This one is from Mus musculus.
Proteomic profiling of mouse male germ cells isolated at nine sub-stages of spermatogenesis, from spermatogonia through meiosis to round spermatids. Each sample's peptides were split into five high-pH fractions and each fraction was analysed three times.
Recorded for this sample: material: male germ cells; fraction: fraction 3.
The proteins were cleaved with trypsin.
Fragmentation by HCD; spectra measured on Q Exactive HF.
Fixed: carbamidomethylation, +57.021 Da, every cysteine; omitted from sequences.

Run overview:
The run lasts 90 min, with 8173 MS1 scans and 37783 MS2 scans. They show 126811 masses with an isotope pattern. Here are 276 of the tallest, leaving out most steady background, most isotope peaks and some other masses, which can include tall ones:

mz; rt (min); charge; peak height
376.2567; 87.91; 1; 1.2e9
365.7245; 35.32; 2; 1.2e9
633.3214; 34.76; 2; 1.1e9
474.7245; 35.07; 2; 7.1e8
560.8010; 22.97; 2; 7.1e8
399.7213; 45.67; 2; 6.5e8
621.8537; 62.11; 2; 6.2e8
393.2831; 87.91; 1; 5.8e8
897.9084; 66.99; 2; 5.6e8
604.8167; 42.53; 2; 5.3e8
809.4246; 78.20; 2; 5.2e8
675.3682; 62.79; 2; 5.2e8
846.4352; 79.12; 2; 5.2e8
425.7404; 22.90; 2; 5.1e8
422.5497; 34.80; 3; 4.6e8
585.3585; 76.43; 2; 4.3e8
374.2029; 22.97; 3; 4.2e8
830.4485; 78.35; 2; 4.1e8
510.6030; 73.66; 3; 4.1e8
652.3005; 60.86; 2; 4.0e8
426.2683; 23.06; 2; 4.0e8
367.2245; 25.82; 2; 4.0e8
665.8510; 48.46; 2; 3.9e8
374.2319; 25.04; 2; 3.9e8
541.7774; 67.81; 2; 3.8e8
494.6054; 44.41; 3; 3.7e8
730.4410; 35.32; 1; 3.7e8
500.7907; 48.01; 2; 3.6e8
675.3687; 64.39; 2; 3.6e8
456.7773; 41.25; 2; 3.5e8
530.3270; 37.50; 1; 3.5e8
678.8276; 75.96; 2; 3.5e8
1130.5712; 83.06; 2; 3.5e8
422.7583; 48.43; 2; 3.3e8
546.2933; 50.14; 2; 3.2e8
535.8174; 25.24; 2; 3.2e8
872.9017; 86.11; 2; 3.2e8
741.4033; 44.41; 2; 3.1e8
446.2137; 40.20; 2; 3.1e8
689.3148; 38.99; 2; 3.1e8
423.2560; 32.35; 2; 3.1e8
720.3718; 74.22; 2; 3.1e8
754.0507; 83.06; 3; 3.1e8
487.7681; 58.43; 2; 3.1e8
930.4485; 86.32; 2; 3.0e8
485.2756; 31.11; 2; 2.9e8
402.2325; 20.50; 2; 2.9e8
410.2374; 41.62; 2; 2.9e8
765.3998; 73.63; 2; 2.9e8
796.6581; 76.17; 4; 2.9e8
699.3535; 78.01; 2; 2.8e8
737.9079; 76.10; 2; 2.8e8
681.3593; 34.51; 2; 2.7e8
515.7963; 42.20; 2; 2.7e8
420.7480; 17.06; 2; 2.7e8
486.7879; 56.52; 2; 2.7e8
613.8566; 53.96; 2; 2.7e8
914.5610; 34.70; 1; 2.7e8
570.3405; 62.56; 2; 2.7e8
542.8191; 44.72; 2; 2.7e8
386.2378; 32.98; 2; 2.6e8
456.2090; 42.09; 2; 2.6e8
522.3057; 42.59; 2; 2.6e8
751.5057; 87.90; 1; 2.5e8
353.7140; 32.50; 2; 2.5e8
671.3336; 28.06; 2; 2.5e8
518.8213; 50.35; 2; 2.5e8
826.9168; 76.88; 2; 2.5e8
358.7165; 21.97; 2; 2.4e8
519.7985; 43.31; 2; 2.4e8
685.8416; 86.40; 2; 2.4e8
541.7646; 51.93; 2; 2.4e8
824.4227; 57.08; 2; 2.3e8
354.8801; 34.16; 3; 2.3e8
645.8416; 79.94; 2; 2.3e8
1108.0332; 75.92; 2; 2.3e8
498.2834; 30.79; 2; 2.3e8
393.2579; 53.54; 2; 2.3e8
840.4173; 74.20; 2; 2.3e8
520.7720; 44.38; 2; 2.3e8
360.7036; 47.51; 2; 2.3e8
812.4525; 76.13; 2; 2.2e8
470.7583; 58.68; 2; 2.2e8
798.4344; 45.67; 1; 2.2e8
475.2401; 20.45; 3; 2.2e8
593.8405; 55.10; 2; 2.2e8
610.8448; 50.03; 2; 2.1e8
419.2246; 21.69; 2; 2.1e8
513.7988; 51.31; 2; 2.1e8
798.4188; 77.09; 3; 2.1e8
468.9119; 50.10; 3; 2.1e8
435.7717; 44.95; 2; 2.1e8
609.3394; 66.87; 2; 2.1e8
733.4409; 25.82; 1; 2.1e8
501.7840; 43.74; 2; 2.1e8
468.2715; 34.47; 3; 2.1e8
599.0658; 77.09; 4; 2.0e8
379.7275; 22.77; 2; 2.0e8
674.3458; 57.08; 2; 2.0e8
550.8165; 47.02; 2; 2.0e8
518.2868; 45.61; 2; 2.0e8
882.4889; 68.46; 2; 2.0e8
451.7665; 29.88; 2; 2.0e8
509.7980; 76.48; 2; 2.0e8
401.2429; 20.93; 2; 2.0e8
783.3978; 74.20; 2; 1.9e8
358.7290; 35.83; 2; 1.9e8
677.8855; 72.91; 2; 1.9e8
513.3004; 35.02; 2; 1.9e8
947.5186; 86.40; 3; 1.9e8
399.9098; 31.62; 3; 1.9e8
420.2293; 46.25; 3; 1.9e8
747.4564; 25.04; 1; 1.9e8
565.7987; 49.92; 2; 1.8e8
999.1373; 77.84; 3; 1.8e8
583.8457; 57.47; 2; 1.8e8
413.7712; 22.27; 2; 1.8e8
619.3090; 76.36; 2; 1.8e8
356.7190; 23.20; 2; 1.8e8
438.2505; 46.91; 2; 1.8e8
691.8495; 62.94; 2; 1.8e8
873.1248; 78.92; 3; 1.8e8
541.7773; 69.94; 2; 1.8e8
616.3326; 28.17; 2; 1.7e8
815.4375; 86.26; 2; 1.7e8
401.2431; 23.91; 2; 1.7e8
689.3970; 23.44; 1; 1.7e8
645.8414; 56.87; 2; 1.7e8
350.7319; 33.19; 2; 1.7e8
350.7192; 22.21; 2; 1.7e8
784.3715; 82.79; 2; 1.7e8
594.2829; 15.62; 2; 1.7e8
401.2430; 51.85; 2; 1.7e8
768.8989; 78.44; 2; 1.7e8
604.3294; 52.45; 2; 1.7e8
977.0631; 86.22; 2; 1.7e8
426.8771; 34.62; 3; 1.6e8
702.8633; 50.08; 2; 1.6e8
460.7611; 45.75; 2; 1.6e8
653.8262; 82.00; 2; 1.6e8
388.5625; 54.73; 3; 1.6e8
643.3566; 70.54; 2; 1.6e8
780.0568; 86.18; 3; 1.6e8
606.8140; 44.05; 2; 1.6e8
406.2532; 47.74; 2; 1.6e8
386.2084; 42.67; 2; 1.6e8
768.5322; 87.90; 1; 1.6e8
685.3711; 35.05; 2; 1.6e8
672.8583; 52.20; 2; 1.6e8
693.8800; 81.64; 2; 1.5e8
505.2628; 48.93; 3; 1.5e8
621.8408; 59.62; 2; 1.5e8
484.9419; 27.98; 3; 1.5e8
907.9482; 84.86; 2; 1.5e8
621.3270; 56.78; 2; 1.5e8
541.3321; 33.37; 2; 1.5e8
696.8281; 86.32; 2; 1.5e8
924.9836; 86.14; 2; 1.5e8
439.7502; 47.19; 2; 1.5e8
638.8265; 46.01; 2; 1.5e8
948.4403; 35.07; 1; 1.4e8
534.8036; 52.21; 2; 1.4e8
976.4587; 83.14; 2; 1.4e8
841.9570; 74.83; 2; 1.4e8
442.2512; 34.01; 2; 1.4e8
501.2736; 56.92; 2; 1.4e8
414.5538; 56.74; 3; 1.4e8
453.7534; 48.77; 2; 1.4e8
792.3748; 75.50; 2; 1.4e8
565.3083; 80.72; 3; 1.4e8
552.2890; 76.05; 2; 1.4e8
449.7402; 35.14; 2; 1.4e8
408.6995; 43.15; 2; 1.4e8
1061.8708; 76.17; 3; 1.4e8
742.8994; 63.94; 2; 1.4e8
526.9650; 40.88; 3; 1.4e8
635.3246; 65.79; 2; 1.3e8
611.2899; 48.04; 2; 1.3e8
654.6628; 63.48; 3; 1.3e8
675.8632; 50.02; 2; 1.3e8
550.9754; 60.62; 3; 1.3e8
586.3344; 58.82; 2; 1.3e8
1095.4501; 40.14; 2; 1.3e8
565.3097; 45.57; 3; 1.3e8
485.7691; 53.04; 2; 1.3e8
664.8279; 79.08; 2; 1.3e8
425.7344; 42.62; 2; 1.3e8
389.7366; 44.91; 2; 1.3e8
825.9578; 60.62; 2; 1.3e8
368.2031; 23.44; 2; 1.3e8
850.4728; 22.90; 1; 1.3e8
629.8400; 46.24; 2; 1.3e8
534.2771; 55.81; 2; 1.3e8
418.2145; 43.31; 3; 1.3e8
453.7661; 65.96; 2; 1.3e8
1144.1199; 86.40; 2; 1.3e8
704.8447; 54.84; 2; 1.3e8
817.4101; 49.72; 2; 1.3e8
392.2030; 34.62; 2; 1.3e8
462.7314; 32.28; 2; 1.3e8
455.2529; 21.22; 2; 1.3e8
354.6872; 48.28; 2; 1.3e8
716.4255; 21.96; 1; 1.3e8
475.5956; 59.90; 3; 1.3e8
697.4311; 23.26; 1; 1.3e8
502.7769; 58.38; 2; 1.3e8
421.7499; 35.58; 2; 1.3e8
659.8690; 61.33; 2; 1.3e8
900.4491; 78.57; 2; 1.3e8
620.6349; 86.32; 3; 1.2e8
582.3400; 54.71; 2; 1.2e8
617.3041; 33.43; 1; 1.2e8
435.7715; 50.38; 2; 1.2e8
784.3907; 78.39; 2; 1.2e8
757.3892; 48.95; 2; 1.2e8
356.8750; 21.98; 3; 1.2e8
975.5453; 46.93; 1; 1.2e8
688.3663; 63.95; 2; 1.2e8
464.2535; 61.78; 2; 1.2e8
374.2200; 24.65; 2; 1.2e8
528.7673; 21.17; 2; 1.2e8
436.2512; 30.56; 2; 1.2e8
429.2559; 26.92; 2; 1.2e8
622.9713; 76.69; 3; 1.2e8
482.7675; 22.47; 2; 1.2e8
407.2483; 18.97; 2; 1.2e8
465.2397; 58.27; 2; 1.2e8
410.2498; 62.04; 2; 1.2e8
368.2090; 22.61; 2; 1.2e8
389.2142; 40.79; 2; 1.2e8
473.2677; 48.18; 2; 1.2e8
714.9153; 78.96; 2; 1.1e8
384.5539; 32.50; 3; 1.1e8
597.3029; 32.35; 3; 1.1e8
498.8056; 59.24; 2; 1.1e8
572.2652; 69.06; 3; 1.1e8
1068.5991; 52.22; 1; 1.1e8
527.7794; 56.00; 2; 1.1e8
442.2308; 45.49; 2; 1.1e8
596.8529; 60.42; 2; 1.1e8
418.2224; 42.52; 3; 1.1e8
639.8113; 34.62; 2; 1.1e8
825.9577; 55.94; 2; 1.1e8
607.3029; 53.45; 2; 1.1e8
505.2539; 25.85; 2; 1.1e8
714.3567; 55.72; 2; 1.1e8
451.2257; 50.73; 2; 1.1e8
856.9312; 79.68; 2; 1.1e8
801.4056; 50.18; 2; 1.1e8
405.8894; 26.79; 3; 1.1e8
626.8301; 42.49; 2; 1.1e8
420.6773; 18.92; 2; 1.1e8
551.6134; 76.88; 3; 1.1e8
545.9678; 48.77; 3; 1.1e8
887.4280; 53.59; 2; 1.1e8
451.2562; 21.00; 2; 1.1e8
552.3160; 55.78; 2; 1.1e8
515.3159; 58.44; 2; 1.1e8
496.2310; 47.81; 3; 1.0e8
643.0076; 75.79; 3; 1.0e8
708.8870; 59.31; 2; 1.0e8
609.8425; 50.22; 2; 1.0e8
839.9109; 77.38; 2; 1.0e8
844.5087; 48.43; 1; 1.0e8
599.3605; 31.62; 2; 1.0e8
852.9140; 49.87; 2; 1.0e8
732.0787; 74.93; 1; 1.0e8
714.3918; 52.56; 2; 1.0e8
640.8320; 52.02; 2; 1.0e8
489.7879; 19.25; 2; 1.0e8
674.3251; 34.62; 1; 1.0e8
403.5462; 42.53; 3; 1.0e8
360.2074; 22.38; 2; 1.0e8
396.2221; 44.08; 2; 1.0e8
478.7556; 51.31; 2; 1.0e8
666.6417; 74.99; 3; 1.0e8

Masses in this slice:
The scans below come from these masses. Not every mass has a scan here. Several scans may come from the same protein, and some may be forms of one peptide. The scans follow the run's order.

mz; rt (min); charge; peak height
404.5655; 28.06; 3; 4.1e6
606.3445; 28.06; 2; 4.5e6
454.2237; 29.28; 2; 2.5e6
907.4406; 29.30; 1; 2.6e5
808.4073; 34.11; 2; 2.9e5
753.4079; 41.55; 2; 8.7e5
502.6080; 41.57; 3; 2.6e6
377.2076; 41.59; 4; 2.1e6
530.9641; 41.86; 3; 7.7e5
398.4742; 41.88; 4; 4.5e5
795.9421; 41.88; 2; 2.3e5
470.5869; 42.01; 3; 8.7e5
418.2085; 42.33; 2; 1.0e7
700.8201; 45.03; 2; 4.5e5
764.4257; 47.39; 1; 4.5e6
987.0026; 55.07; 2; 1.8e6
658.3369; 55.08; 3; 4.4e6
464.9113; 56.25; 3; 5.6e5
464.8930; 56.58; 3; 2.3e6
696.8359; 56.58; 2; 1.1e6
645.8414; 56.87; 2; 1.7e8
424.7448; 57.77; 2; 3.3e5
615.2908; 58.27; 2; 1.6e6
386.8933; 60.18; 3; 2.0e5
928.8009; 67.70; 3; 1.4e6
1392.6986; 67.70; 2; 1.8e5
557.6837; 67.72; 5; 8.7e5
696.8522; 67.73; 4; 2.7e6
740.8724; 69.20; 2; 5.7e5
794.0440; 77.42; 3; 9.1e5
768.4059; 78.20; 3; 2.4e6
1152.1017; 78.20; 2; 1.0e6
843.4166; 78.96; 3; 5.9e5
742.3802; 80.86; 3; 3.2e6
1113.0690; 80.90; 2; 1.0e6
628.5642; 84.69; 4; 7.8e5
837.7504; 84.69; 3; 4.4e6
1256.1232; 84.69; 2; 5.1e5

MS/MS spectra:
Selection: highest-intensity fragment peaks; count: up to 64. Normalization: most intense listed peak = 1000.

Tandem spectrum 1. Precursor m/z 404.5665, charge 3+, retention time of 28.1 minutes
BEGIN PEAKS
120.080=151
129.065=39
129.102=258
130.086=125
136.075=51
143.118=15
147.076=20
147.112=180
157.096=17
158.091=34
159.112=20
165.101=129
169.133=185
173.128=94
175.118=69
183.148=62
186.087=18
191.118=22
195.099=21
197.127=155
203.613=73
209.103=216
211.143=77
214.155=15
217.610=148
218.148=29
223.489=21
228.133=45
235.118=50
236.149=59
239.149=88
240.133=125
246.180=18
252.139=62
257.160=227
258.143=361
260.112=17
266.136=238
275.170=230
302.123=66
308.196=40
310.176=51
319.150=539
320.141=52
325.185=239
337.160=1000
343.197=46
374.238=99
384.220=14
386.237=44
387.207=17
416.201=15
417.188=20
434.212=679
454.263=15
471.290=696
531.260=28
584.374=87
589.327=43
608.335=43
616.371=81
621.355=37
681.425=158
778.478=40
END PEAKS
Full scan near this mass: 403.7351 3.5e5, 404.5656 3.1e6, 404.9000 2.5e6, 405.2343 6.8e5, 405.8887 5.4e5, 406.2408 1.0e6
Explained peaks: 129.10 -> y1-H2O, 130.09 -> y1-NH3, 147.11 -> y1, 169.13 -> PV-CO internal, 183.15 -> PL-CO internal, 197.13 -> PV internal, 209.10 -> b2, 211.14 -> PL internal, 217.61 -> b4^2, 228.13 -> VQ internal, 236.15 -> y4^2, 257.16 -> y2-H2O, 258.14 -> y2-NH3, 266.14 -> b5^2, 275.17 -> y2, 308.20 -> PPL internal, 319.15 -> b3-H2O, 325.19 -> PVQ internal, 337.16 -> b3, 374.24 -> y3, 416.20 -> b4-H2O, 417.19 -> b4-NH3, 434.21 -> b4, 454.26 -> y4-NH3, 471.29 -> y4, 531.26 -> b5, 584.37 -> y5, 681.43 -> y6, 778.48 -> y7
Sequence: HAQPPPLPVQK
Confidence in the match: 0.99

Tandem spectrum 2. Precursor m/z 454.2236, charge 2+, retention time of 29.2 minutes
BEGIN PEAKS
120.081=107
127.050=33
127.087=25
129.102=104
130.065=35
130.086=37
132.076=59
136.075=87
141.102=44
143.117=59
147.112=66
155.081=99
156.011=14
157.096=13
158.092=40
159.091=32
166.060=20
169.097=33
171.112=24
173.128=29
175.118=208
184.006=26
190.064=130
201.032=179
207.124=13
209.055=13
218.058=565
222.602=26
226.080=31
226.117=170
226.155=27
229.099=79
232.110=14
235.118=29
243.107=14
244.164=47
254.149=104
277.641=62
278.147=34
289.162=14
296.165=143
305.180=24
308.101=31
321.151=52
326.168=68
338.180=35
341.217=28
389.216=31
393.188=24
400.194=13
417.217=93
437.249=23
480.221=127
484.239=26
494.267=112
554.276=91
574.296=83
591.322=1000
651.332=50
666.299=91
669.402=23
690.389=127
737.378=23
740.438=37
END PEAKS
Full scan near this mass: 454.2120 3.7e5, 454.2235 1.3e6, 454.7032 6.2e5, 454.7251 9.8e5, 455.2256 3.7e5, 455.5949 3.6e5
Explained peaks: 127.09 -> PG-CO internal, 129.10 -> GV-CO internal, 136.08 -> imm(Y), 155.08 -> PG internal, 157.10 -> GV internal, 158.09 -> y1-NH3, 175.12 -> y1, 190.06 -> a2, 218.06 -> b2, 254.15 -> VPG internal, 296.17 -> y5^2, 321.15 -> y2-NH3, 338.18 -> y2, 437.25 -> y3, 494.27 -> y4, 574.30 -> y5-NH3, 591.32 -> y5, 690.39 -> y6
Sequence: GCVPGVYR
Confidence in the match: 0.99

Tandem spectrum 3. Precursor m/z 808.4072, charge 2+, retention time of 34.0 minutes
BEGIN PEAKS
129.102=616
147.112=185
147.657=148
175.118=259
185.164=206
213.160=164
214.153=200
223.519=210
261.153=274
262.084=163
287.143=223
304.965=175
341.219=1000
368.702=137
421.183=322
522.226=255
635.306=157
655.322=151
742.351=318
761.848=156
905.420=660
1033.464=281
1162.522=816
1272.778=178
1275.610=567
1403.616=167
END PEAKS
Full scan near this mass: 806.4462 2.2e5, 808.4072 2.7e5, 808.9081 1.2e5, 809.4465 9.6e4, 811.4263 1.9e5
Explained peaks: 175.12 -> y1, 185.16 -> a2, 213.16 -> b2, 341.22 -> b3, 655.32 -> y6, 742.35 -> y7, 905.42 -> y8, 1033.46 -> y9, 1162.52 -> y10, 1275.61 -> y11
Sequence: IVQIEQYSGASQHR
Confidence in the match: 0.99

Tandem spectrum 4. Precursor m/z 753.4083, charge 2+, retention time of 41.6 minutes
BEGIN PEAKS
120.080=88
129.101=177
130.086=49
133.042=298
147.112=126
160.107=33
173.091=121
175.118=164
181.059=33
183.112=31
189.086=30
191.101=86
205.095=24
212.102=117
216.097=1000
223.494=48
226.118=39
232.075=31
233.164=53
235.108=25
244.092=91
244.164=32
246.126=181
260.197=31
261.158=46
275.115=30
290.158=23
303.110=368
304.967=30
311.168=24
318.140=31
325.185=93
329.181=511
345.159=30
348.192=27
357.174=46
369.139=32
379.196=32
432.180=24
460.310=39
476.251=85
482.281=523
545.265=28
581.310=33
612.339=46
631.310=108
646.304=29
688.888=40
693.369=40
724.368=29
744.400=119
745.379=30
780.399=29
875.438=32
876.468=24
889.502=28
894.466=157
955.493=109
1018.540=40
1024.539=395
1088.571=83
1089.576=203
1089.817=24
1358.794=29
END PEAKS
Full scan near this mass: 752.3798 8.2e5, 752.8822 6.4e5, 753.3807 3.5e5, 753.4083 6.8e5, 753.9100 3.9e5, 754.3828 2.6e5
Explained peaks: 175.12 -> y1, 216.10 -> a2, 244.09 -> b2, 329.18 -> a3, 357.17 -> b3, 482.28 -> y4, 612.34 -> b5, 688.89 -> y12^2, 693.37 -> y6-NH3, 744.40 -> precursor-H2O^2, 780.40 -> y7-NH3, 876.47 -> y8-H2O, 894.47 -> y8, 1024.54 -> b9
Sequence: ENLVRPSLDHLGR
Confidence in the match: 0.99

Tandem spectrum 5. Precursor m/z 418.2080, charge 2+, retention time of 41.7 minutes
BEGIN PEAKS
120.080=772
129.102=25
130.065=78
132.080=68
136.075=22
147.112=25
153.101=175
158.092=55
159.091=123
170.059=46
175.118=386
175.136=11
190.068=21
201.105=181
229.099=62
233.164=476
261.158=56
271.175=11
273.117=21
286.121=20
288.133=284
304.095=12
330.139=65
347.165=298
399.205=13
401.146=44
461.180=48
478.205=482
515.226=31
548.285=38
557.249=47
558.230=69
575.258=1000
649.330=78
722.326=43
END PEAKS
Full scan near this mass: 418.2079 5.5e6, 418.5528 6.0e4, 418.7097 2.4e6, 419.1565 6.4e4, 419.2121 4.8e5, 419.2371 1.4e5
Explained peaks: 120.08 -> imm(F), 158.09 -> y1-NH3, 175.12 -> y1, 201.11 -> PM-CO internal, 229.10 -> PM internal, 233.16 -> a2, 261.16 -> b2, 273.12 -> y2-NH3, 286.12 -> PMG internal, 288.13 -> y5^2, 304.10 -> MGD internal, 330.14 -> y3-NH3, 347.17 -> y3, 401.15 -> PMGD internal, 461.18 -> y4-NH3, 478.21 -> y4, 557.25 -> y5-H2O, 558.23 -> y5-NH3, 575.26 -> y5, 722.33 -> y6
Sequence: IFPMGDR
Confidence in the match: 0.99

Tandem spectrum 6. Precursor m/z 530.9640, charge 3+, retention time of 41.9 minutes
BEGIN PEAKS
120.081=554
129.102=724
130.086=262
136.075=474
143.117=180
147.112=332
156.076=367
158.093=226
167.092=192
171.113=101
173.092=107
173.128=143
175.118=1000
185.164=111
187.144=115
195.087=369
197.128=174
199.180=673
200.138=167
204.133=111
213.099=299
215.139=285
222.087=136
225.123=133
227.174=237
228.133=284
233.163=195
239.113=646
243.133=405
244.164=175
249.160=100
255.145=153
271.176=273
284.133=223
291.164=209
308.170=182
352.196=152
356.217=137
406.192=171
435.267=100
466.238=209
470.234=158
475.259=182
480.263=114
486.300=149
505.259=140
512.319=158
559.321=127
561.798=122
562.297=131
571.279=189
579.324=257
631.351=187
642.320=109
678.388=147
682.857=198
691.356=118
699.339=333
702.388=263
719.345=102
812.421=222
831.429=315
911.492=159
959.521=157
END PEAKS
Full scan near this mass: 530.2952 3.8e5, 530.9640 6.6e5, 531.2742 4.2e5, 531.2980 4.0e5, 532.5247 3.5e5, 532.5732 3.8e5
Explained peaks: 136.08 -> imm(Y), 158.09 -> y1-NH3, 175.12 -> y1, 199.18 -> a2, 227.17 -> b2, 228.13 -> AGV internal, 356.22 -> b3, 475.26 -> y4, 480.26 -> y9^2, 561.80 -> y10^2, 562.30 -> y10^2 13C, 631.35 -> y6, 682.86 -> y12^2, 702.39 -> y7, 831.43 -> y8, 959.52 -> y9
Sequence: LIELYKEAGVGKDR
Confidence in the match: 0.99
Probable co-eluting peptide: AVHNSVTAQLTSVAGH [z=3] - 156.08 -> y1, 171.11 -> b2, 213.10 -> y2, 284.13 -> y3, 308.17 -> b3, 470.23 -> y5, 571.28 -> y6, 812.42 -> y8

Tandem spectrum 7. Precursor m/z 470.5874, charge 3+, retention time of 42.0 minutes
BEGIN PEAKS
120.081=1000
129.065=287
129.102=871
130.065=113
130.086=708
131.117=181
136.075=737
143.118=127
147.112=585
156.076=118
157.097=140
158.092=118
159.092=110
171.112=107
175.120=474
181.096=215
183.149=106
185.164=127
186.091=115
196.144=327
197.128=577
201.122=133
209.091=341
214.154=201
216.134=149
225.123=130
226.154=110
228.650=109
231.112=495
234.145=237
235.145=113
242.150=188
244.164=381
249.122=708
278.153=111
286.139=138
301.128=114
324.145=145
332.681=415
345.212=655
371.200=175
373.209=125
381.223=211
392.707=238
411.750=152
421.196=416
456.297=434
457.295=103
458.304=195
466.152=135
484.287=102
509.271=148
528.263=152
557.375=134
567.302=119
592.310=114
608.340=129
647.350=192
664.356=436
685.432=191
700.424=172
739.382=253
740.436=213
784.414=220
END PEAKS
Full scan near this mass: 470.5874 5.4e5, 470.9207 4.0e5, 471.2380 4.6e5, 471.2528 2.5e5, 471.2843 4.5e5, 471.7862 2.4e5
Explained peaks: 129.10 -> y1-H2O, 130.09 -> y1-NH3, 136.08 -> imm(Y), 147.11 -> y1, 214.15 -> a2, 216.13 -> y2-H2O, 225.12 -> b2-NH3, 234.15 -> y2, 242.15 -> b2, 286.14 -> LDG internal, 371.20 -> y3, 392.71 -> y6^2, 484.29 -> y4, 509.27 -> b5-H2O, 528.26 -> y9^2, 608.34 -> b6-H2O, 647.35 -> y5, 784.41 -> y6
Sequence: QILDGVHYLHSK
Confidence in the match: 0.99

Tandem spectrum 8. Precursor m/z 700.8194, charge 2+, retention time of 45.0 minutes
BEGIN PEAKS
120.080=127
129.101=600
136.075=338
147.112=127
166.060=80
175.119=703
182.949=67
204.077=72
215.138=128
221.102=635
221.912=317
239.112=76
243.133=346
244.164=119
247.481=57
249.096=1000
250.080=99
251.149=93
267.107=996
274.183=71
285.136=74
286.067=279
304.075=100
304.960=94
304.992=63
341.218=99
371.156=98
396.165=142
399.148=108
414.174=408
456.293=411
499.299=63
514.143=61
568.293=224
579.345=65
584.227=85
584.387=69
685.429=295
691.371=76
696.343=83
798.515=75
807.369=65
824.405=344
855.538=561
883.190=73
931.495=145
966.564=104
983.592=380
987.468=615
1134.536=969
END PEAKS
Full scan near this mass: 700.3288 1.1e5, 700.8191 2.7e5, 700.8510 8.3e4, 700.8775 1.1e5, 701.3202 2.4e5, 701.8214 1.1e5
Explained peaks: 120.08 -> imm(F), 136.08 -> imm(Y), 175.12 -> y1, 239.11 -> a2, 249.10 -> b2-H2O, 267.11 -> b2, 274.18 -> y2, 285.14 -> HF internal, 396.17 -> b3-H2O, 414.17 -> b3, 568.29 -> y4, 696.34 -> y5, 807.37 -> y6-NH3, 824.41 -> y6, 987.47 -> y7, 1134.54 -> y8
Sequence: EHFYQQYMVR
Confidence in the match: 0.99

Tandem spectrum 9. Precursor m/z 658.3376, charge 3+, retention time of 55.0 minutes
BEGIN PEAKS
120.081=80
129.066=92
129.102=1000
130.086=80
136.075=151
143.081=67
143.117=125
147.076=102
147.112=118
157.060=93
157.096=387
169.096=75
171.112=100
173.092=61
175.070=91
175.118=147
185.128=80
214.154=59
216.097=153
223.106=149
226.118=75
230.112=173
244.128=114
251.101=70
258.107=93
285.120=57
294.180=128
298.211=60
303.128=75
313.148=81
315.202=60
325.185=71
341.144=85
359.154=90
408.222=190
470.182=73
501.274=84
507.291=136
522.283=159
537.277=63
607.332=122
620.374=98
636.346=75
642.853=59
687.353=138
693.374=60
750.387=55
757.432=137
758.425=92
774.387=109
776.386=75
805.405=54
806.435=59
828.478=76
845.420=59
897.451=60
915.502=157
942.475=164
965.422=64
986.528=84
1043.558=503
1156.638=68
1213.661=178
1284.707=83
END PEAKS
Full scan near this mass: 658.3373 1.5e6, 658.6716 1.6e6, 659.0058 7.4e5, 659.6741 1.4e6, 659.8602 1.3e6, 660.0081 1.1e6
Explained peaks: 120.08 -> imm(F), 129.07 -> AG internal, 129.10 -> a2, 130.09 -> y1-NH3, 143.12 -> GI-CO internal, 147.08 -> SS-CO internal, 147.11 -> y1, 157.06 -> SS-H2O internal, 157.10 -> b2, 171.11 -> GI internal, 173.09 -> TA internal, 175.07 -> SS internal, 216.10 -> SQ internal, 226.12 -> b3-H2O, 230.11 -> TAG internal, 244.13 -> b3, 258.11 -> QE internal, 285.12 -> SSQ-H2O internal, 294.18 -> y2, 303.13 -> SSQ internal, 313.15 -> b4-H2O, 341.14 -> QET-H2O internal, 359.15 -> QET internal, 408.22 -> y3, 507.29 -> y4, 522.28 -> y10^2, 607.33 -> y12^2, 620.37 -> y5, 642.85 -> y13^2, 693.37 -> y14^2, 757.43 -> y6, 774.39 -> b17-H2O^2, 915.50 -> y8, 986.53 -> y9, 1043.56 -> y10, 1156.64 -> y11, 1213.66 -> y12, 1284.71 -> y13
Sequence: GVSSQETAGIGASAHLVNFK
Confidence in the match: 0.99

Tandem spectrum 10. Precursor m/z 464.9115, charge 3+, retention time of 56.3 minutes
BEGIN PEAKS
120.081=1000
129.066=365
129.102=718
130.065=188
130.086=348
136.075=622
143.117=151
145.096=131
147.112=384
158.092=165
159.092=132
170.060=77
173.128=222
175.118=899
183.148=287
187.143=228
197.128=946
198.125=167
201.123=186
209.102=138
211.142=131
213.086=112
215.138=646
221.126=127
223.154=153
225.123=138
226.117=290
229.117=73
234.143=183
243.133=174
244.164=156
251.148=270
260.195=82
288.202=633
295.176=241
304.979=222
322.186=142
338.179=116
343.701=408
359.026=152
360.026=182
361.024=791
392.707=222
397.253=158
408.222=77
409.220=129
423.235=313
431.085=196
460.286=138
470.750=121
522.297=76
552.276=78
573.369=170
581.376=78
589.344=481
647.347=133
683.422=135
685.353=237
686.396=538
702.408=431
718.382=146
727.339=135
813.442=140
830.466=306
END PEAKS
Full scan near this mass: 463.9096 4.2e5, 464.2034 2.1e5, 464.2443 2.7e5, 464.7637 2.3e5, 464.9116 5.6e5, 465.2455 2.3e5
Relative to scan 7, this peptide measures about 17.03 Da lighter. Shared peaks include scan 7's y1, y2, y5 and y6^2. Moved by the same mass: scan 7's b2 to 225.12.
Explained peaks: 129.10 -> y1-H2O, 130.09 -> y1-NH3, 136.08 -> imm(Y), 147.11 -> y1, 197.13 -> a2, 225.12 -> b2, 234.14 -> y2, 392.71 -> y6^2, 470.75 -> y8^2, 647.35 -> y5
Sequence: (pyro)-QILDGVHYLHSK
Confidence in the match: 0.99

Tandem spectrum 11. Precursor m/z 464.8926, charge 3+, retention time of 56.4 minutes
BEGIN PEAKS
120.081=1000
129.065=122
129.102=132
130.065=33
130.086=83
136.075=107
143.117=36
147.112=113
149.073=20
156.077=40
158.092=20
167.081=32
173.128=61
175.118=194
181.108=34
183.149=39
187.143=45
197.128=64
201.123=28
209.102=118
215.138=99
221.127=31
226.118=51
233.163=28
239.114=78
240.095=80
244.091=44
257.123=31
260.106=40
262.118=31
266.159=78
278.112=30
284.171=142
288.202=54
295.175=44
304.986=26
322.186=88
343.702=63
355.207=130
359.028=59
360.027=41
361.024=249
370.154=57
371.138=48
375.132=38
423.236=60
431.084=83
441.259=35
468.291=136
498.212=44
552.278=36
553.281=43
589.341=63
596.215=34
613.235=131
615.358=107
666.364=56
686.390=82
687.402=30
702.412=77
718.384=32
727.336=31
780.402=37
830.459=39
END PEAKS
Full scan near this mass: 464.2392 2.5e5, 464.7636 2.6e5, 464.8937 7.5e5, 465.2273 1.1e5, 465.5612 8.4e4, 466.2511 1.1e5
Explained peaks: 120.08 -> imm(F), 129.10 -> y1-H2O, 130.09 -> y1-NH3, 147.11 -> y1, 181.11 -> AH-CO internal, 209.10 -> AH internal, 239.11 -> b2-H2O, 240.10 -> b2-NH3, 244.09 -> QD internal, 257.12 -> b2, 260.11 -> QM internal, 266.16 -> y2-H2O, 284.17 -> y2, 322.19 -> LAH internal, 355.21 -> y3, 370.15 -> b3-H2O, 371.14 -> b3-NH3, 375.13 -> MQD internal, 468.29 -> y4, 498.21 -> b4-H2O, 613.24 -> b5-H2O, 615.36 -> y5
Sequence: QQMQDFFLAHK
Confidence in the match: 0.99

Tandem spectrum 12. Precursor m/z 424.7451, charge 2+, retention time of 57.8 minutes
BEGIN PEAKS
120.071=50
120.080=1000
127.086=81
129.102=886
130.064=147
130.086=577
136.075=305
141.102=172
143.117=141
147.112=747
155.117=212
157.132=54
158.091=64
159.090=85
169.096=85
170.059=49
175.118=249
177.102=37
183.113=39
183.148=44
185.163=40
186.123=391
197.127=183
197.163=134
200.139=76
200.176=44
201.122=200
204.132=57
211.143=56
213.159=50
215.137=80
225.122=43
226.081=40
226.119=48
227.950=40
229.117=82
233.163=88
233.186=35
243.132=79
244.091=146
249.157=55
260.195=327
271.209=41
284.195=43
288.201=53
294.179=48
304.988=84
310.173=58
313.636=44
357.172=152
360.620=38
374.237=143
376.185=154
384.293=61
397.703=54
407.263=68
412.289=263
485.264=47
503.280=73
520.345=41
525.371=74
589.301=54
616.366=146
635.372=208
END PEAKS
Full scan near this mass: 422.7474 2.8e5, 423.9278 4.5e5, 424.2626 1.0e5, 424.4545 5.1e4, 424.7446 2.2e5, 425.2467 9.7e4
Explained peaks: 120.08 -> imm(F), 129.10 -> y1-H2O, 130.09 -> y1-NH3, 147.11 -> y1, 186.12 -> a2, 260.20 -> y2, 376.19 -> DLF internal, 407.26 -> y3, 520.35 -> y4, 589.30 -> b5, 635.37 -> y5
Sequence: NVDLFLK
Confidence in the match: 0.75
Alternatives: other, probability 0.25
Probable co-eluting peptide: KVLAIELENLK [z=3] - 374.24 -> y3, 412.29 -> b4, 503.28 -> y4, 525.37 -> b5, 616.37 -> y5

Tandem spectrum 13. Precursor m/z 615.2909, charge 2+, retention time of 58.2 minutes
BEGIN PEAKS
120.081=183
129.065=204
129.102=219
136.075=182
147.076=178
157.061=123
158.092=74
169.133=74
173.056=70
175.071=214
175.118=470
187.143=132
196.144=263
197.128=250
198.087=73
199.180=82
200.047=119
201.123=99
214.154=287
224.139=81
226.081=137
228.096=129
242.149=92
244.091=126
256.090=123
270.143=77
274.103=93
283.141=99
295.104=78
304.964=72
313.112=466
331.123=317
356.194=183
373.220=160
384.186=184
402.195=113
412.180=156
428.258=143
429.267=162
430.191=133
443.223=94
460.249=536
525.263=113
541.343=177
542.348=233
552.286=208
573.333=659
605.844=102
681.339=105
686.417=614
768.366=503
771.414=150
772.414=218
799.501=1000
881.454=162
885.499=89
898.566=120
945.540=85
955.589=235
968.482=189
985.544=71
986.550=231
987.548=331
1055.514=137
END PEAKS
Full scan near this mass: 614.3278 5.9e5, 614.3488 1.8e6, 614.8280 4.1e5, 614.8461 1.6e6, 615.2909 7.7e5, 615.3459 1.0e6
Explained peaks: 120.08 -> imm(F), 147.08 -> a2, 157.06 -> b2-H2O, 158.09 -> y1-NH3, 175.07 -> b2, 175.12 -> y1, 244.09 -> b3-H2O, 331.12 -> b4-H2O, 552.29 -> y4, 681.34 -> y5, 768.37 -> y6, 881.45 -> y7, 968.48 -> y8, 1055.51 -> y9
Sequence: SSSSLSEFVMR
Confidence in the match: 0.99

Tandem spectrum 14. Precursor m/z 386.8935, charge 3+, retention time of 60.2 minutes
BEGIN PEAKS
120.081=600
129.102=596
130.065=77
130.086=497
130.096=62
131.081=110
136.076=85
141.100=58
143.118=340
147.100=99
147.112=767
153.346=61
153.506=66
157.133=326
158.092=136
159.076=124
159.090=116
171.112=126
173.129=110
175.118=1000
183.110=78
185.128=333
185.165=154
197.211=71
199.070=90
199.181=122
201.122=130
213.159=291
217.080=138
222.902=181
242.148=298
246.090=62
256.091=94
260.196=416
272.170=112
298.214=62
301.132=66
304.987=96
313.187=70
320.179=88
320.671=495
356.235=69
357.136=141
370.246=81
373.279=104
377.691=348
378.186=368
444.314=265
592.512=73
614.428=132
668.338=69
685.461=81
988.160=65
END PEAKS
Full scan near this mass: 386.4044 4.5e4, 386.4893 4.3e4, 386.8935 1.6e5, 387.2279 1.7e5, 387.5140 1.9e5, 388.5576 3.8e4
Explained peaks: 129.10 -> y1-H2O, 130.09 -> y1-NH3, 131.08 -> a2, 147.11 -> y1, 159.08 -> b2, 242.15 -> AGI internal, 256.09 -> b3-H2O, 260.20 -> y2, 298.21 -> IAL internal, 313.19 -> AGIA internal, 357.14 -> b4-H2O, 373.28 -> y3, 444.31 -> y4, 614.43 -> y6, 685.46 -> y7
Sequence: GTDTVAGIALIK
Confidence in the match: 0.99

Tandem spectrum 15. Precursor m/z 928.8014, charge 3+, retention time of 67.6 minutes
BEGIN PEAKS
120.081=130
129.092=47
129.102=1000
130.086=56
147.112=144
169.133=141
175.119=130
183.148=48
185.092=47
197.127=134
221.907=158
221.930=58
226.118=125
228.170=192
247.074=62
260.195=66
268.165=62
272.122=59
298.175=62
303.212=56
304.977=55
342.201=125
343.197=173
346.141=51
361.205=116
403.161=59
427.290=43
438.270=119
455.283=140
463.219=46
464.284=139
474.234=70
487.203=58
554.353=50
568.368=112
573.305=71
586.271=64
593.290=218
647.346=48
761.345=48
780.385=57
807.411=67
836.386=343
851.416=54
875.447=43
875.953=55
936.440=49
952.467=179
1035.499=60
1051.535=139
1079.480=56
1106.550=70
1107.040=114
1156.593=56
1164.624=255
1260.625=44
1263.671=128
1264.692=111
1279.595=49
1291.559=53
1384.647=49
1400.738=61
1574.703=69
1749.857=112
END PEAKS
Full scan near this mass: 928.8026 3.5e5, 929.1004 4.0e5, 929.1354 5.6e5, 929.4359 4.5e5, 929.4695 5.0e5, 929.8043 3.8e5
Explained peaks: 120.08 -> imm(F), 129.10 -> y1-H2O, 130.09 -> y1-NH3, 147.11 -> y1, 228.17 -> b2, 260.20 -> y2, 343.20 -> b3, 346.14 -> DMV internal, 463.22 -> VSFE internal, 464.28 -> y4, 474.23 -> b4, 487.20 -> PDHH internal, 573.31 -> b5, 586.27 -> PDHHV internal, 761.35 -> b13^2, 780.39 -> y7, 807.41 -> b7, 851.42 -> y8, 875.45 -> y16^2, 875.95 -> y16^2 13C, 936.44 -> b8, 952.47 -> y9, 1035.50 -> b9, 1051.54 -> y10, 1106.55 -> y20^2, 1164.62 -> y11, 1263.67 -> y12, 1384.65 -> b12, 1400.74 -> y13, 1749.86 -> y16
Sequence: VKDMVSFEVPDHHVLVTASNDGFIK
Confidence in the match: 0.99

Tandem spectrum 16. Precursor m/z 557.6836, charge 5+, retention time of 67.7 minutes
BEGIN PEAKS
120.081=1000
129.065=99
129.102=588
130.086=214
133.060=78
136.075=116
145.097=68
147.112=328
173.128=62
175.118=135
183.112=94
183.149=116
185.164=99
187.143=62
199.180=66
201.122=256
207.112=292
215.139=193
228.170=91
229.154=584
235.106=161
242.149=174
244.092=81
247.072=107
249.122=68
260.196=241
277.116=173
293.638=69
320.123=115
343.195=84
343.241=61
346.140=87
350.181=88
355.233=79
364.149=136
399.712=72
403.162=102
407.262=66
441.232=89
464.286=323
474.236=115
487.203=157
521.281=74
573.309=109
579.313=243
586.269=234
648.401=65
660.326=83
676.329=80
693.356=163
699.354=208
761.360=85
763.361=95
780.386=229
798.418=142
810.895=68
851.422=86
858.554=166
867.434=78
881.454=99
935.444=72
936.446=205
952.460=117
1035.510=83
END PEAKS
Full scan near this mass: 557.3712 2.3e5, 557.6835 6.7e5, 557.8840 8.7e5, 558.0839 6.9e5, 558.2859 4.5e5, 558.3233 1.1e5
The same neutral mass as scan 15, at another charge and at about the same time. The peaks in common include that scan's b9, b13^2, y1, y2, y4, y7, y8 and y9.
Explained peaks: 120.08 -> imm(F), 129.10 -> y1-H2O, 130.09 -> y1-NH3, 147.11 -> y1, 173.13 -> VT-CO internal, 183.11 -> VT-H2O internal, 201.12 -> VT internal, 207.11 -> SF-CO internal, 228.17 -> b2, 235.11 -> SF internal, 247.07 -> DM internal, 249.12 -> FE-CO internal, 260.20 -> y2, 277.12 -> FE internal, 320.12 -> DGF internal, 343.20 -> b3, 346.14 -> DMV internal, 364.15 -> SFE internal, 407.26 -> y3, 464.29 -> y4, 474.24 -> b4, 487.20 -> PDHH internal, 573.31 -> b5, 579.31 -> y5, 586.27 -> PDHHV internal, 676.33 -> y6-NH3, 693.36 -> y6, 699.35 -> PDHHVL internal, 761.36 -> b13^2, 763.36 -> y7-NH3, 780.39 -> y7, 810.90 -> b14^2, 851.42 -> y8, 867.43 -> b15^2, 935.44 -> y9-NH3, 936.45 -> b8, 952.46 -> y9, 1035.51 -> b9
Sequence: VKDMVSFEVPDHHVLVTASNDGFIK
Confidence in the match: 0.99

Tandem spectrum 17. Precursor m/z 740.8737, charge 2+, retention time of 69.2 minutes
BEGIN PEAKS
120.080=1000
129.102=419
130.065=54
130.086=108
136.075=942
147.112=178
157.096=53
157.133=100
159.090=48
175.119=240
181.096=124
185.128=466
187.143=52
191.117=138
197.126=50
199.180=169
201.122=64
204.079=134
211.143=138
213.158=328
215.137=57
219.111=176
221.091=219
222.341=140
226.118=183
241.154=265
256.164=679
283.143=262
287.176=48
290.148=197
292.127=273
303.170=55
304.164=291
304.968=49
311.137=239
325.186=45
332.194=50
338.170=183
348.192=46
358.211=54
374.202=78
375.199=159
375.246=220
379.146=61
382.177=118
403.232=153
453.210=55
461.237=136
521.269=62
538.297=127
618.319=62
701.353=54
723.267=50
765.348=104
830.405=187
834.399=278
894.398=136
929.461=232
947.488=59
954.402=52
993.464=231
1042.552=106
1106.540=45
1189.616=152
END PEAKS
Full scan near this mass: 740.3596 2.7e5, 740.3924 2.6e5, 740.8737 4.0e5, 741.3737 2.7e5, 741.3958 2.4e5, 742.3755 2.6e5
Explained peaks: 120.08 -> imm(F), 129.10 -> a2, 157.10 -> b2, 175.12 -> y1, 304.16 -> b3, 332.19 -> FAI internal, 375.20 -> b4, 618.32 -> y6, 701.35 -> y7-CH4SO, 765.35 -> y7, 894.40 -> y8, 929.46 -> y9-CH4SO, 993.46 -> y9, 1042.55 -> y10-CH4SO, 1106.54 -> y10
Sequence: GVFAIVEM(ox)GDISAR
Confidence in the match: 0.99

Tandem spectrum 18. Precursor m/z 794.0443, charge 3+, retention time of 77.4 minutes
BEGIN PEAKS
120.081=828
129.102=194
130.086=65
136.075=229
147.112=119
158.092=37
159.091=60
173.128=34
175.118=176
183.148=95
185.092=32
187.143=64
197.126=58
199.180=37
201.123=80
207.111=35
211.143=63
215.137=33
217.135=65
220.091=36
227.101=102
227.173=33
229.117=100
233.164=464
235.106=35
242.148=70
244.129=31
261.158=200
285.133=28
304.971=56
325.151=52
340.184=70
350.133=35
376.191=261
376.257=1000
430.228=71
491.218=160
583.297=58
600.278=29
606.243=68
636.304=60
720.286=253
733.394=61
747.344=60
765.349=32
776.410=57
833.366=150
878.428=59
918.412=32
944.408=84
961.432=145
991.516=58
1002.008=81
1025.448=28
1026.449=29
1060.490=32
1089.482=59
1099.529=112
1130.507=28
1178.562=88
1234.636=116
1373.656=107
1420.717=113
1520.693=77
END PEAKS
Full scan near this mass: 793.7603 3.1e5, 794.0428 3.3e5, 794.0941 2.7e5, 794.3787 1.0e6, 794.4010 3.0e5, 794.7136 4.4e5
Explained peaks: 120.08 -> imm(F), 158.09 -> y1-NH3, 175.12 -> y1, 201.12 -> DI-CO internal, 207.11 -> FS-CO internal, 229.12 -> DI internal, 233.16 -> a2, 235.11 -> FS internal, 242.15 -> IQ internal, 261.16 -> b2, 285.13 -> HF internal, 350.13 -> FSD internal, 376.19 -> y4, 491.22 -> y5, 606.24 -> y6, 720.29 -> y7, 833.37 -> y8, 944.41 -> y9-NH3, 961.43 -> y9, 1060.49 -> y19^2, 1089.48 -> y10, 1178.56 -> b10, 1520.69 -> y14
Sequence: IFFSDIHFGNIQQINDDGSGR
Confidence in the match: 0.99

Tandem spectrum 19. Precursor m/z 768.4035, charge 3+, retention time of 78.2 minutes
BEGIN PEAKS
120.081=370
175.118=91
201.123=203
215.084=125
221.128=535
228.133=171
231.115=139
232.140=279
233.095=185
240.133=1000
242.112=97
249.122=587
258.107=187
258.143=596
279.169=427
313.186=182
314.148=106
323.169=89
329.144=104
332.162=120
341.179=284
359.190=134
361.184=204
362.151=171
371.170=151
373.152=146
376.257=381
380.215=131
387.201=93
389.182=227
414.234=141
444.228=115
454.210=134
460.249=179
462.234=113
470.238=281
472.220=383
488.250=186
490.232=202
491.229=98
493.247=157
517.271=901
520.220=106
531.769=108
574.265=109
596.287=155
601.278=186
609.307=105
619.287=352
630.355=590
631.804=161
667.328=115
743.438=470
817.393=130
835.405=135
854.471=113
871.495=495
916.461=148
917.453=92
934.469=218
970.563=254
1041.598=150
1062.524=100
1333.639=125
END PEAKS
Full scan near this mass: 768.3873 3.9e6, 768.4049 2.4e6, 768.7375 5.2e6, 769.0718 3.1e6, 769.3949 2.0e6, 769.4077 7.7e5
Explained peaks: 175.12 -> y1, 201.12 -> a2, 228.13 -> VQ internal, 232.14 -> y2, 258.11 -> QE internal, 258.14 -> a3, 329.14 -> QEA internal, 361.18 -> y3, 460.25 -> y4, 517.27 -> y5, 531.77 -> b10^2, 596.29 -> b11^2, 619.29 -> b6-NH3, 630.36 -> y6, 631.80 -> b12^2, 667.33 -> b13^2, 743.44 -> y7, 817.39 -> b8-H2O, 835.41 -> b8, 854.47 -> y8-NH3, 871.50 -> y8, 916.46 -> b9-H2O, 917.45 -> b9-NH3, 934.47 -> b9, 970.56 -> y9, 1041.60 -> y10, 1062.52 -> b10, 1333.64 -> b13
Sequence: EVGNVHQAVQEAAVQLLGVEGR
Confidence in the match: 0.99

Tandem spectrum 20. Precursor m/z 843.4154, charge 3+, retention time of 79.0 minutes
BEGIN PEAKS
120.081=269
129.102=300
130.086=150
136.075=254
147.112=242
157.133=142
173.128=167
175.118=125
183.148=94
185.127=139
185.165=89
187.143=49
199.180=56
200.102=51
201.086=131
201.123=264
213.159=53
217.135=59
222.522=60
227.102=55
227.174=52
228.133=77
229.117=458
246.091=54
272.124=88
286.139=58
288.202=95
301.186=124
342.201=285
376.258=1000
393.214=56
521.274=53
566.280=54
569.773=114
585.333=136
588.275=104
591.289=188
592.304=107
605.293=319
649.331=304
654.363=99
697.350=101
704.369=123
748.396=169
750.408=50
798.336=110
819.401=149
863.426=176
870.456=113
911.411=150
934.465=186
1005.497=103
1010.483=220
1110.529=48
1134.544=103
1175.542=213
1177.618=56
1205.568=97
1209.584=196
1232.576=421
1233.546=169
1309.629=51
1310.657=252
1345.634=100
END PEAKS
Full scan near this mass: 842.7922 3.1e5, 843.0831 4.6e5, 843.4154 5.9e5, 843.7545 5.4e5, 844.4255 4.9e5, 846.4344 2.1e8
Explained peaks: 129.10 -> a2, 130.09 -> y1-NH3, 147.11 -> y1, 228.13 -> VGA internal, 272.12 -> b3, 286.14 -> ADV internal, 393.21 -> y3, 521.27 -> y4, 569.77 -> b11^2, 585.33 -> y6-CH4SO, 592.30 -> y5, 605.29 -> b12^2, 649.33 -> y6, 697.35 -> b14^2, 748.40 -> y7, 798.34 -> b8, 863.43 -> y8, 911.41 -> b9, 934.47 -> y9, 1005.50 -> y10, 1010.48 -> b10, 1134.54 -> y11, 1205.57 -> y12, 1209.58 -> b12
Sequence: GVDSSSHQLVQALAEAADVGAQM(ox)VK via the M+1 peak
Confidence in the match: 0.99

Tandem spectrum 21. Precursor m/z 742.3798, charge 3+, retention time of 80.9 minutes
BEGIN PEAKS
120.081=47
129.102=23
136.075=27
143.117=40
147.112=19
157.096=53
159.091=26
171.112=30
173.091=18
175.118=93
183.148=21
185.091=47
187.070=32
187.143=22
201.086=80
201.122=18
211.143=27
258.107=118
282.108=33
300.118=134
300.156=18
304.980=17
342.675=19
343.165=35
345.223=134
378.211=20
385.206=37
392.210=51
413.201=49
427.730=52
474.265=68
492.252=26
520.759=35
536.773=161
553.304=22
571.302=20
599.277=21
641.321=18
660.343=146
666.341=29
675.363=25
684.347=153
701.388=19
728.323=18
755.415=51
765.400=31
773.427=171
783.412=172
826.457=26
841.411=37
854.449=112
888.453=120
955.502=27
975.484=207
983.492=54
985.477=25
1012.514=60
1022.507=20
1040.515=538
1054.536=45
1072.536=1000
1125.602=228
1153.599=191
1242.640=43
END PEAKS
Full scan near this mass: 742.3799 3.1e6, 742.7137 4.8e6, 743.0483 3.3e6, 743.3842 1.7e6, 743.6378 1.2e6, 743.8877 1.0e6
Explained peaks: 143.12 -> VA-CO internal, 157.10 -> PS-CO internal, 159.09 -> imm(W), 171.11 -> VA internal, 173.09 -> AE-CO internal, 175.12 -> y1, 183.15 -> PL-CO internal, 185.09 -> PS internal, 187.07 -> b2, 201.09 -> AE internal, 211.14 -> PL internal, 258.11 -> AEG internal, 282.11 -> PSD-H2O internal, 300.12 -> PSD internal, 300.16 -> VAE internal, 342.68 -> b6^2, 345.22 -> y3, 378.21 -> y6-H2O^2, 392.21 -> b7^2, 413.20 -> LPSD internal, 427.73 -> b8^2, 474.27 -> y4, 492.25 -> b9^2, 520.76 -> b10^2, 536.77 -> y9^2, 553.30 -> b5, 599.28 -> PSDLW internal, 660.34 -> y5, 666.34 -> b6-H2O, 684.35 -> b6, 728.32 -> PSDLWE internal, 755.42 -> y6-H2O, 765.40 -> b7-H2O, 773.43 -> y6, 783.41 -> b7, 826.46 -> a8, 854.45 -> b8, 888.45 -> y7, 955.50 -> a9, 975.48 -> y8, 983.49 -> b9, 1012.51 -> a10, 1022.51 -> b10-H2O, 1040.52 -> b10, 1054.54 -> y9-H2O, 1072.54 -> y9, 1125.60 -> a11, 1153.60 -> b11, 1242.64 -> y11
Sequence: EGRPLMVAEGLPSDLWEGLR
Confidence in the match: 0.99

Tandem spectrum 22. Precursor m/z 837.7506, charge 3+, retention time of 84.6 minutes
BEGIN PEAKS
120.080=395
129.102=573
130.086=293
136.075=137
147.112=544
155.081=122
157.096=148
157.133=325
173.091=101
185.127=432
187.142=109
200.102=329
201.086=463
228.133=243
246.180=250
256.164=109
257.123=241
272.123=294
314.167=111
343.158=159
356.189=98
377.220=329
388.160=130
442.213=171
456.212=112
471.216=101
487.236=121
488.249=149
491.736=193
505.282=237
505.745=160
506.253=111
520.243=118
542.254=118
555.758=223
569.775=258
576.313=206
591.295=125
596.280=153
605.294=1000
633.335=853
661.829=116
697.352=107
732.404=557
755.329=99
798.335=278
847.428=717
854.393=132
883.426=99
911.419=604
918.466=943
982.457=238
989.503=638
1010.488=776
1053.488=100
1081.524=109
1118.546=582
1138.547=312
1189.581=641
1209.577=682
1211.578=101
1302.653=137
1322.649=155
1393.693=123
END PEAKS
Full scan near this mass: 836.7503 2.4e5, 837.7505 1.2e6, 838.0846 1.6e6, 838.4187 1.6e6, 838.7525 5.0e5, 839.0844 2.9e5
Explained peaks: 129.10 -> a2, 130.09 -> y1-NH3, 147.11 -> y1, 157.10 -> b2, 157.13 -> AL-CO internal, 173.09 -> AE-CO internal, 185.13 -> AL internal, 200.10 -> QA internal, 201.09 -> AE internal, 228.13 -> VQ internal, 246.18 -> y2, 256.16 -> ALA internal, 257.12 -> GAQ internal, 272.12 -> b3, 314.17 -> LAE internal, 343.16 -> AEAA internal, 356.19 -> VGAQ internal, 377.22 -> y3, 388.16 -> GAQM internal, 456.21 -> b9^2, 488.25 -> y4-NH3, 505.28 -> y4, 505.75 -> b10^2, 569.78 -> b11^2, 576.31 -> y5, 605.29 -> b12^2, 633.34 -> y6, 661.83 -> b13^2, 697.35 -> b14^2, 732.40 -> y7, 798.34 -> b8, 847.43 -> y8, 883.43 -> a9, 911.42 -> b9, 918.47 -> y9, 989.50 -> y10, 1010.49 -> b10, 1118.55 -> y11, 1138.55 -> b11, 1189.58 -> y12, 1209.58 -> b12, 1302.65 -> y13, 1322.65 -> b13, 1393.69 -> b14
Sequence: GVDSSSHQLVQALAEAADVGAQMVK
Confidence in the match: 0.99

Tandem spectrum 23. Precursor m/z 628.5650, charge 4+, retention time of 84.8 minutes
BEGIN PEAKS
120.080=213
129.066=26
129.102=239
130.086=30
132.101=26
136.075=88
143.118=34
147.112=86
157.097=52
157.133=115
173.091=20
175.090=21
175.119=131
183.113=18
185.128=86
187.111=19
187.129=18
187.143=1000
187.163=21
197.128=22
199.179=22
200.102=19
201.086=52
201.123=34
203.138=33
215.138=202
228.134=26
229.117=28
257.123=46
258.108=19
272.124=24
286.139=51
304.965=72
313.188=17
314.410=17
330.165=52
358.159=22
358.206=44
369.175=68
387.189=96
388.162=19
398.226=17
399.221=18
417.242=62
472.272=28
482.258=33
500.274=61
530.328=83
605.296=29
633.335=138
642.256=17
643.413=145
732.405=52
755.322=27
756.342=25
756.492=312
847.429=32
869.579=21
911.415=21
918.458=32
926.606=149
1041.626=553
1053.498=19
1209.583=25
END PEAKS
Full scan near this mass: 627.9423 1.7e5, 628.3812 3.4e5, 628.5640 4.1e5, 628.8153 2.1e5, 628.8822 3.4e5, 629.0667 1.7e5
Same neutral mass as scan 22, in a different charge state and at about the same time. Shared peaks include that scan's b9, b12, b12^2, y1, y6, y7, y8 and y9.
Explained peaks: 129.10 -> a2, 130.09 -> y1-NH3, 147.11 -> y1, 157.10 -> b2, 272.12 -> b3, 605.30 -> b12^2, 633.34 -> y6, 732.41 -> y7, 847.43 -> y8, 911.42 -> b9, 918.46 -> y9, 1209.58 -> b12
Sequence: GVDSSSHQLVQALAEAADVGAQMVK
Confidence in the match: 0.90
Probable co-eluting peptide: TIDGILLLIER [z=2] - 175.12 -> y1, 215.14 -> b2, 330.17 -> b3, 387.19 -> b4, 417.24 -> y3, 500.27 -> b5, 530.33 -> y4, 643.41 -> y5, 756.49 -> y6, 869.58 -> y7, 926.61 -> y8, 1041.63 -> y9

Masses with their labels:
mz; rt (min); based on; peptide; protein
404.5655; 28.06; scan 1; HAQPPPLPVQK; Scaf8
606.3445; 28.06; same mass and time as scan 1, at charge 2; HAQPPPLPVQK; Scaf8
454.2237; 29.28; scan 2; GCVPGVYR; Tut1
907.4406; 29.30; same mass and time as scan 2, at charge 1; GCVPGVYR; Tut1
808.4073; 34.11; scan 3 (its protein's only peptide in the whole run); IVQIEQYSGASQHR; Vps13b (rests on one peptide)
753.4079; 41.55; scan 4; ENLVRPSLDHLGR; Scaf8
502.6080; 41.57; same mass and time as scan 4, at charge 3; ENLVRPSLDHLGR; Scaf8
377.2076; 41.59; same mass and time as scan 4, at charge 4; ENLVRPSLDHLGR; Scaf8
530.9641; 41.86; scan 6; LIELYKEAGVGKDR; Taldo1
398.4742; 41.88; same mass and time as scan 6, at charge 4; LIELYKEAGVGKDR; Taldo1
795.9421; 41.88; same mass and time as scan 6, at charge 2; LIELYKEAGVGKDR; Taldo1
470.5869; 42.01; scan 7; QILDGVHYLHSK; Dapk3
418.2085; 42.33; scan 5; IFPMGDR; Psmb3
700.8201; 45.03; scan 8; EHFYQQYMVR; Fars2
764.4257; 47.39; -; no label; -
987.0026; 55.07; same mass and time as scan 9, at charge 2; GVSSQETAGIGASAHLVNFK; Nampt
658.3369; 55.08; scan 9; GVSSQETAGIGASAHLVNFK; Nampt
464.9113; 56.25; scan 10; (pyro)-QILDGVHYLHSK; Dapk3
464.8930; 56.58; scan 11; QQMQDFFLAHK; Srrt
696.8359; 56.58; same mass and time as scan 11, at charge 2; QQMQDFFLAHK; Srrt
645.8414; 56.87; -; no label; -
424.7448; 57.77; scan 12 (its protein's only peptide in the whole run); NVDLFLK (uncertain); Spocd1, if the peptide is right (rests on one peptide)
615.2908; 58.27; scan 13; SSSSLSEFVMR; Fastkd5
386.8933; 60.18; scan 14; GTDTVAGIALIK; Nampt
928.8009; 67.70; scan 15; VKDMVSFEVPDHHVLVTASNDGFIK; Pak1ip1
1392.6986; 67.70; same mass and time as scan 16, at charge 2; VKDMVSFEVPDHHVLVTASNDGFIK; Pak1ip1
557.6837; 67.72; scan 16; VKDMVSFEVPDHHVLVTASNDGFIK; Pak1ip1
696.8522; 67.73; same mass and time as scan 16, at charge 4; VKDMVSFEVPDHHVLVTASNDGFIK; Pak1ip1
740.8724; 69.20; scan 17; GVFAIVEM(ox)GDISAR; Tut1
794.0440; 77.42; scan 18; IFFSDIHFGNIQQINDDGSGR; Lrp1
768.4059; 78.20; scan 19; EVGNVHQAVQEAAVQLLGVEGR; Fars2
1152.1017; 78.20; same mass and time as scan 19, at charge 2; EVGNVHQAVQEAAVQLLGVEGR; Fars2
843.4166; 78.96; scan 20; GVDSSSHQLVQALAEAADVGAQM(ox)VK via the M+1 peak; Tut1
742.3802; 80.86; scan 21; EGRPLMVAEGLPSDLWEGLR; Tut1
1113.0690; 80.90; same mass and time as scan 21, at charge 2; EGRPLMVAEGLPSDLWEGLR; Tut1
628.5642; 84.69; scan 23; GVDSSSHQLVQALAEAADVGAQMVK; Tut1
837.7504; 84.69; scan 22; GVDSSSHQLVQALAEAADVGAQMVK; Tut1
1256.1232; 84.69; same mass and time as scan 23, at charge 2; GVDSSSHQLVQALAEAADVGAQMVK; Tut1

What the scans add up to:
- Scans 1 and 4: 2 peptides of SR-related and CTD-associated factor 8 (Scaf8, Q6DID3). These scans cover residues 1067-1079 and 1219-1229 of its 1268 residues.
- Scans 2, 17, 20, 21, 22 and 23: 4 peptides of Speckle targeted PIP5K1A-regulated poly(A) polymerase (Tut1, Q8R3F9). These scans cover residues 92-105, 141-165, 353-360 and 519-538 of its 869 residues.
- Scans 8 and 19: 2 peptides of Phenylalanine--tRNA ligase, mitochondrial (Fars2, Q99M01). These scans cover residues 95-104 and 429-450 of its 451 residues.
- Scans 9 and 14: 2 peptides of Nicotinamide phosphoribosyltransferase (Nampt, Q99KQ4). These scans cover residues 197-228 of its 491 residues.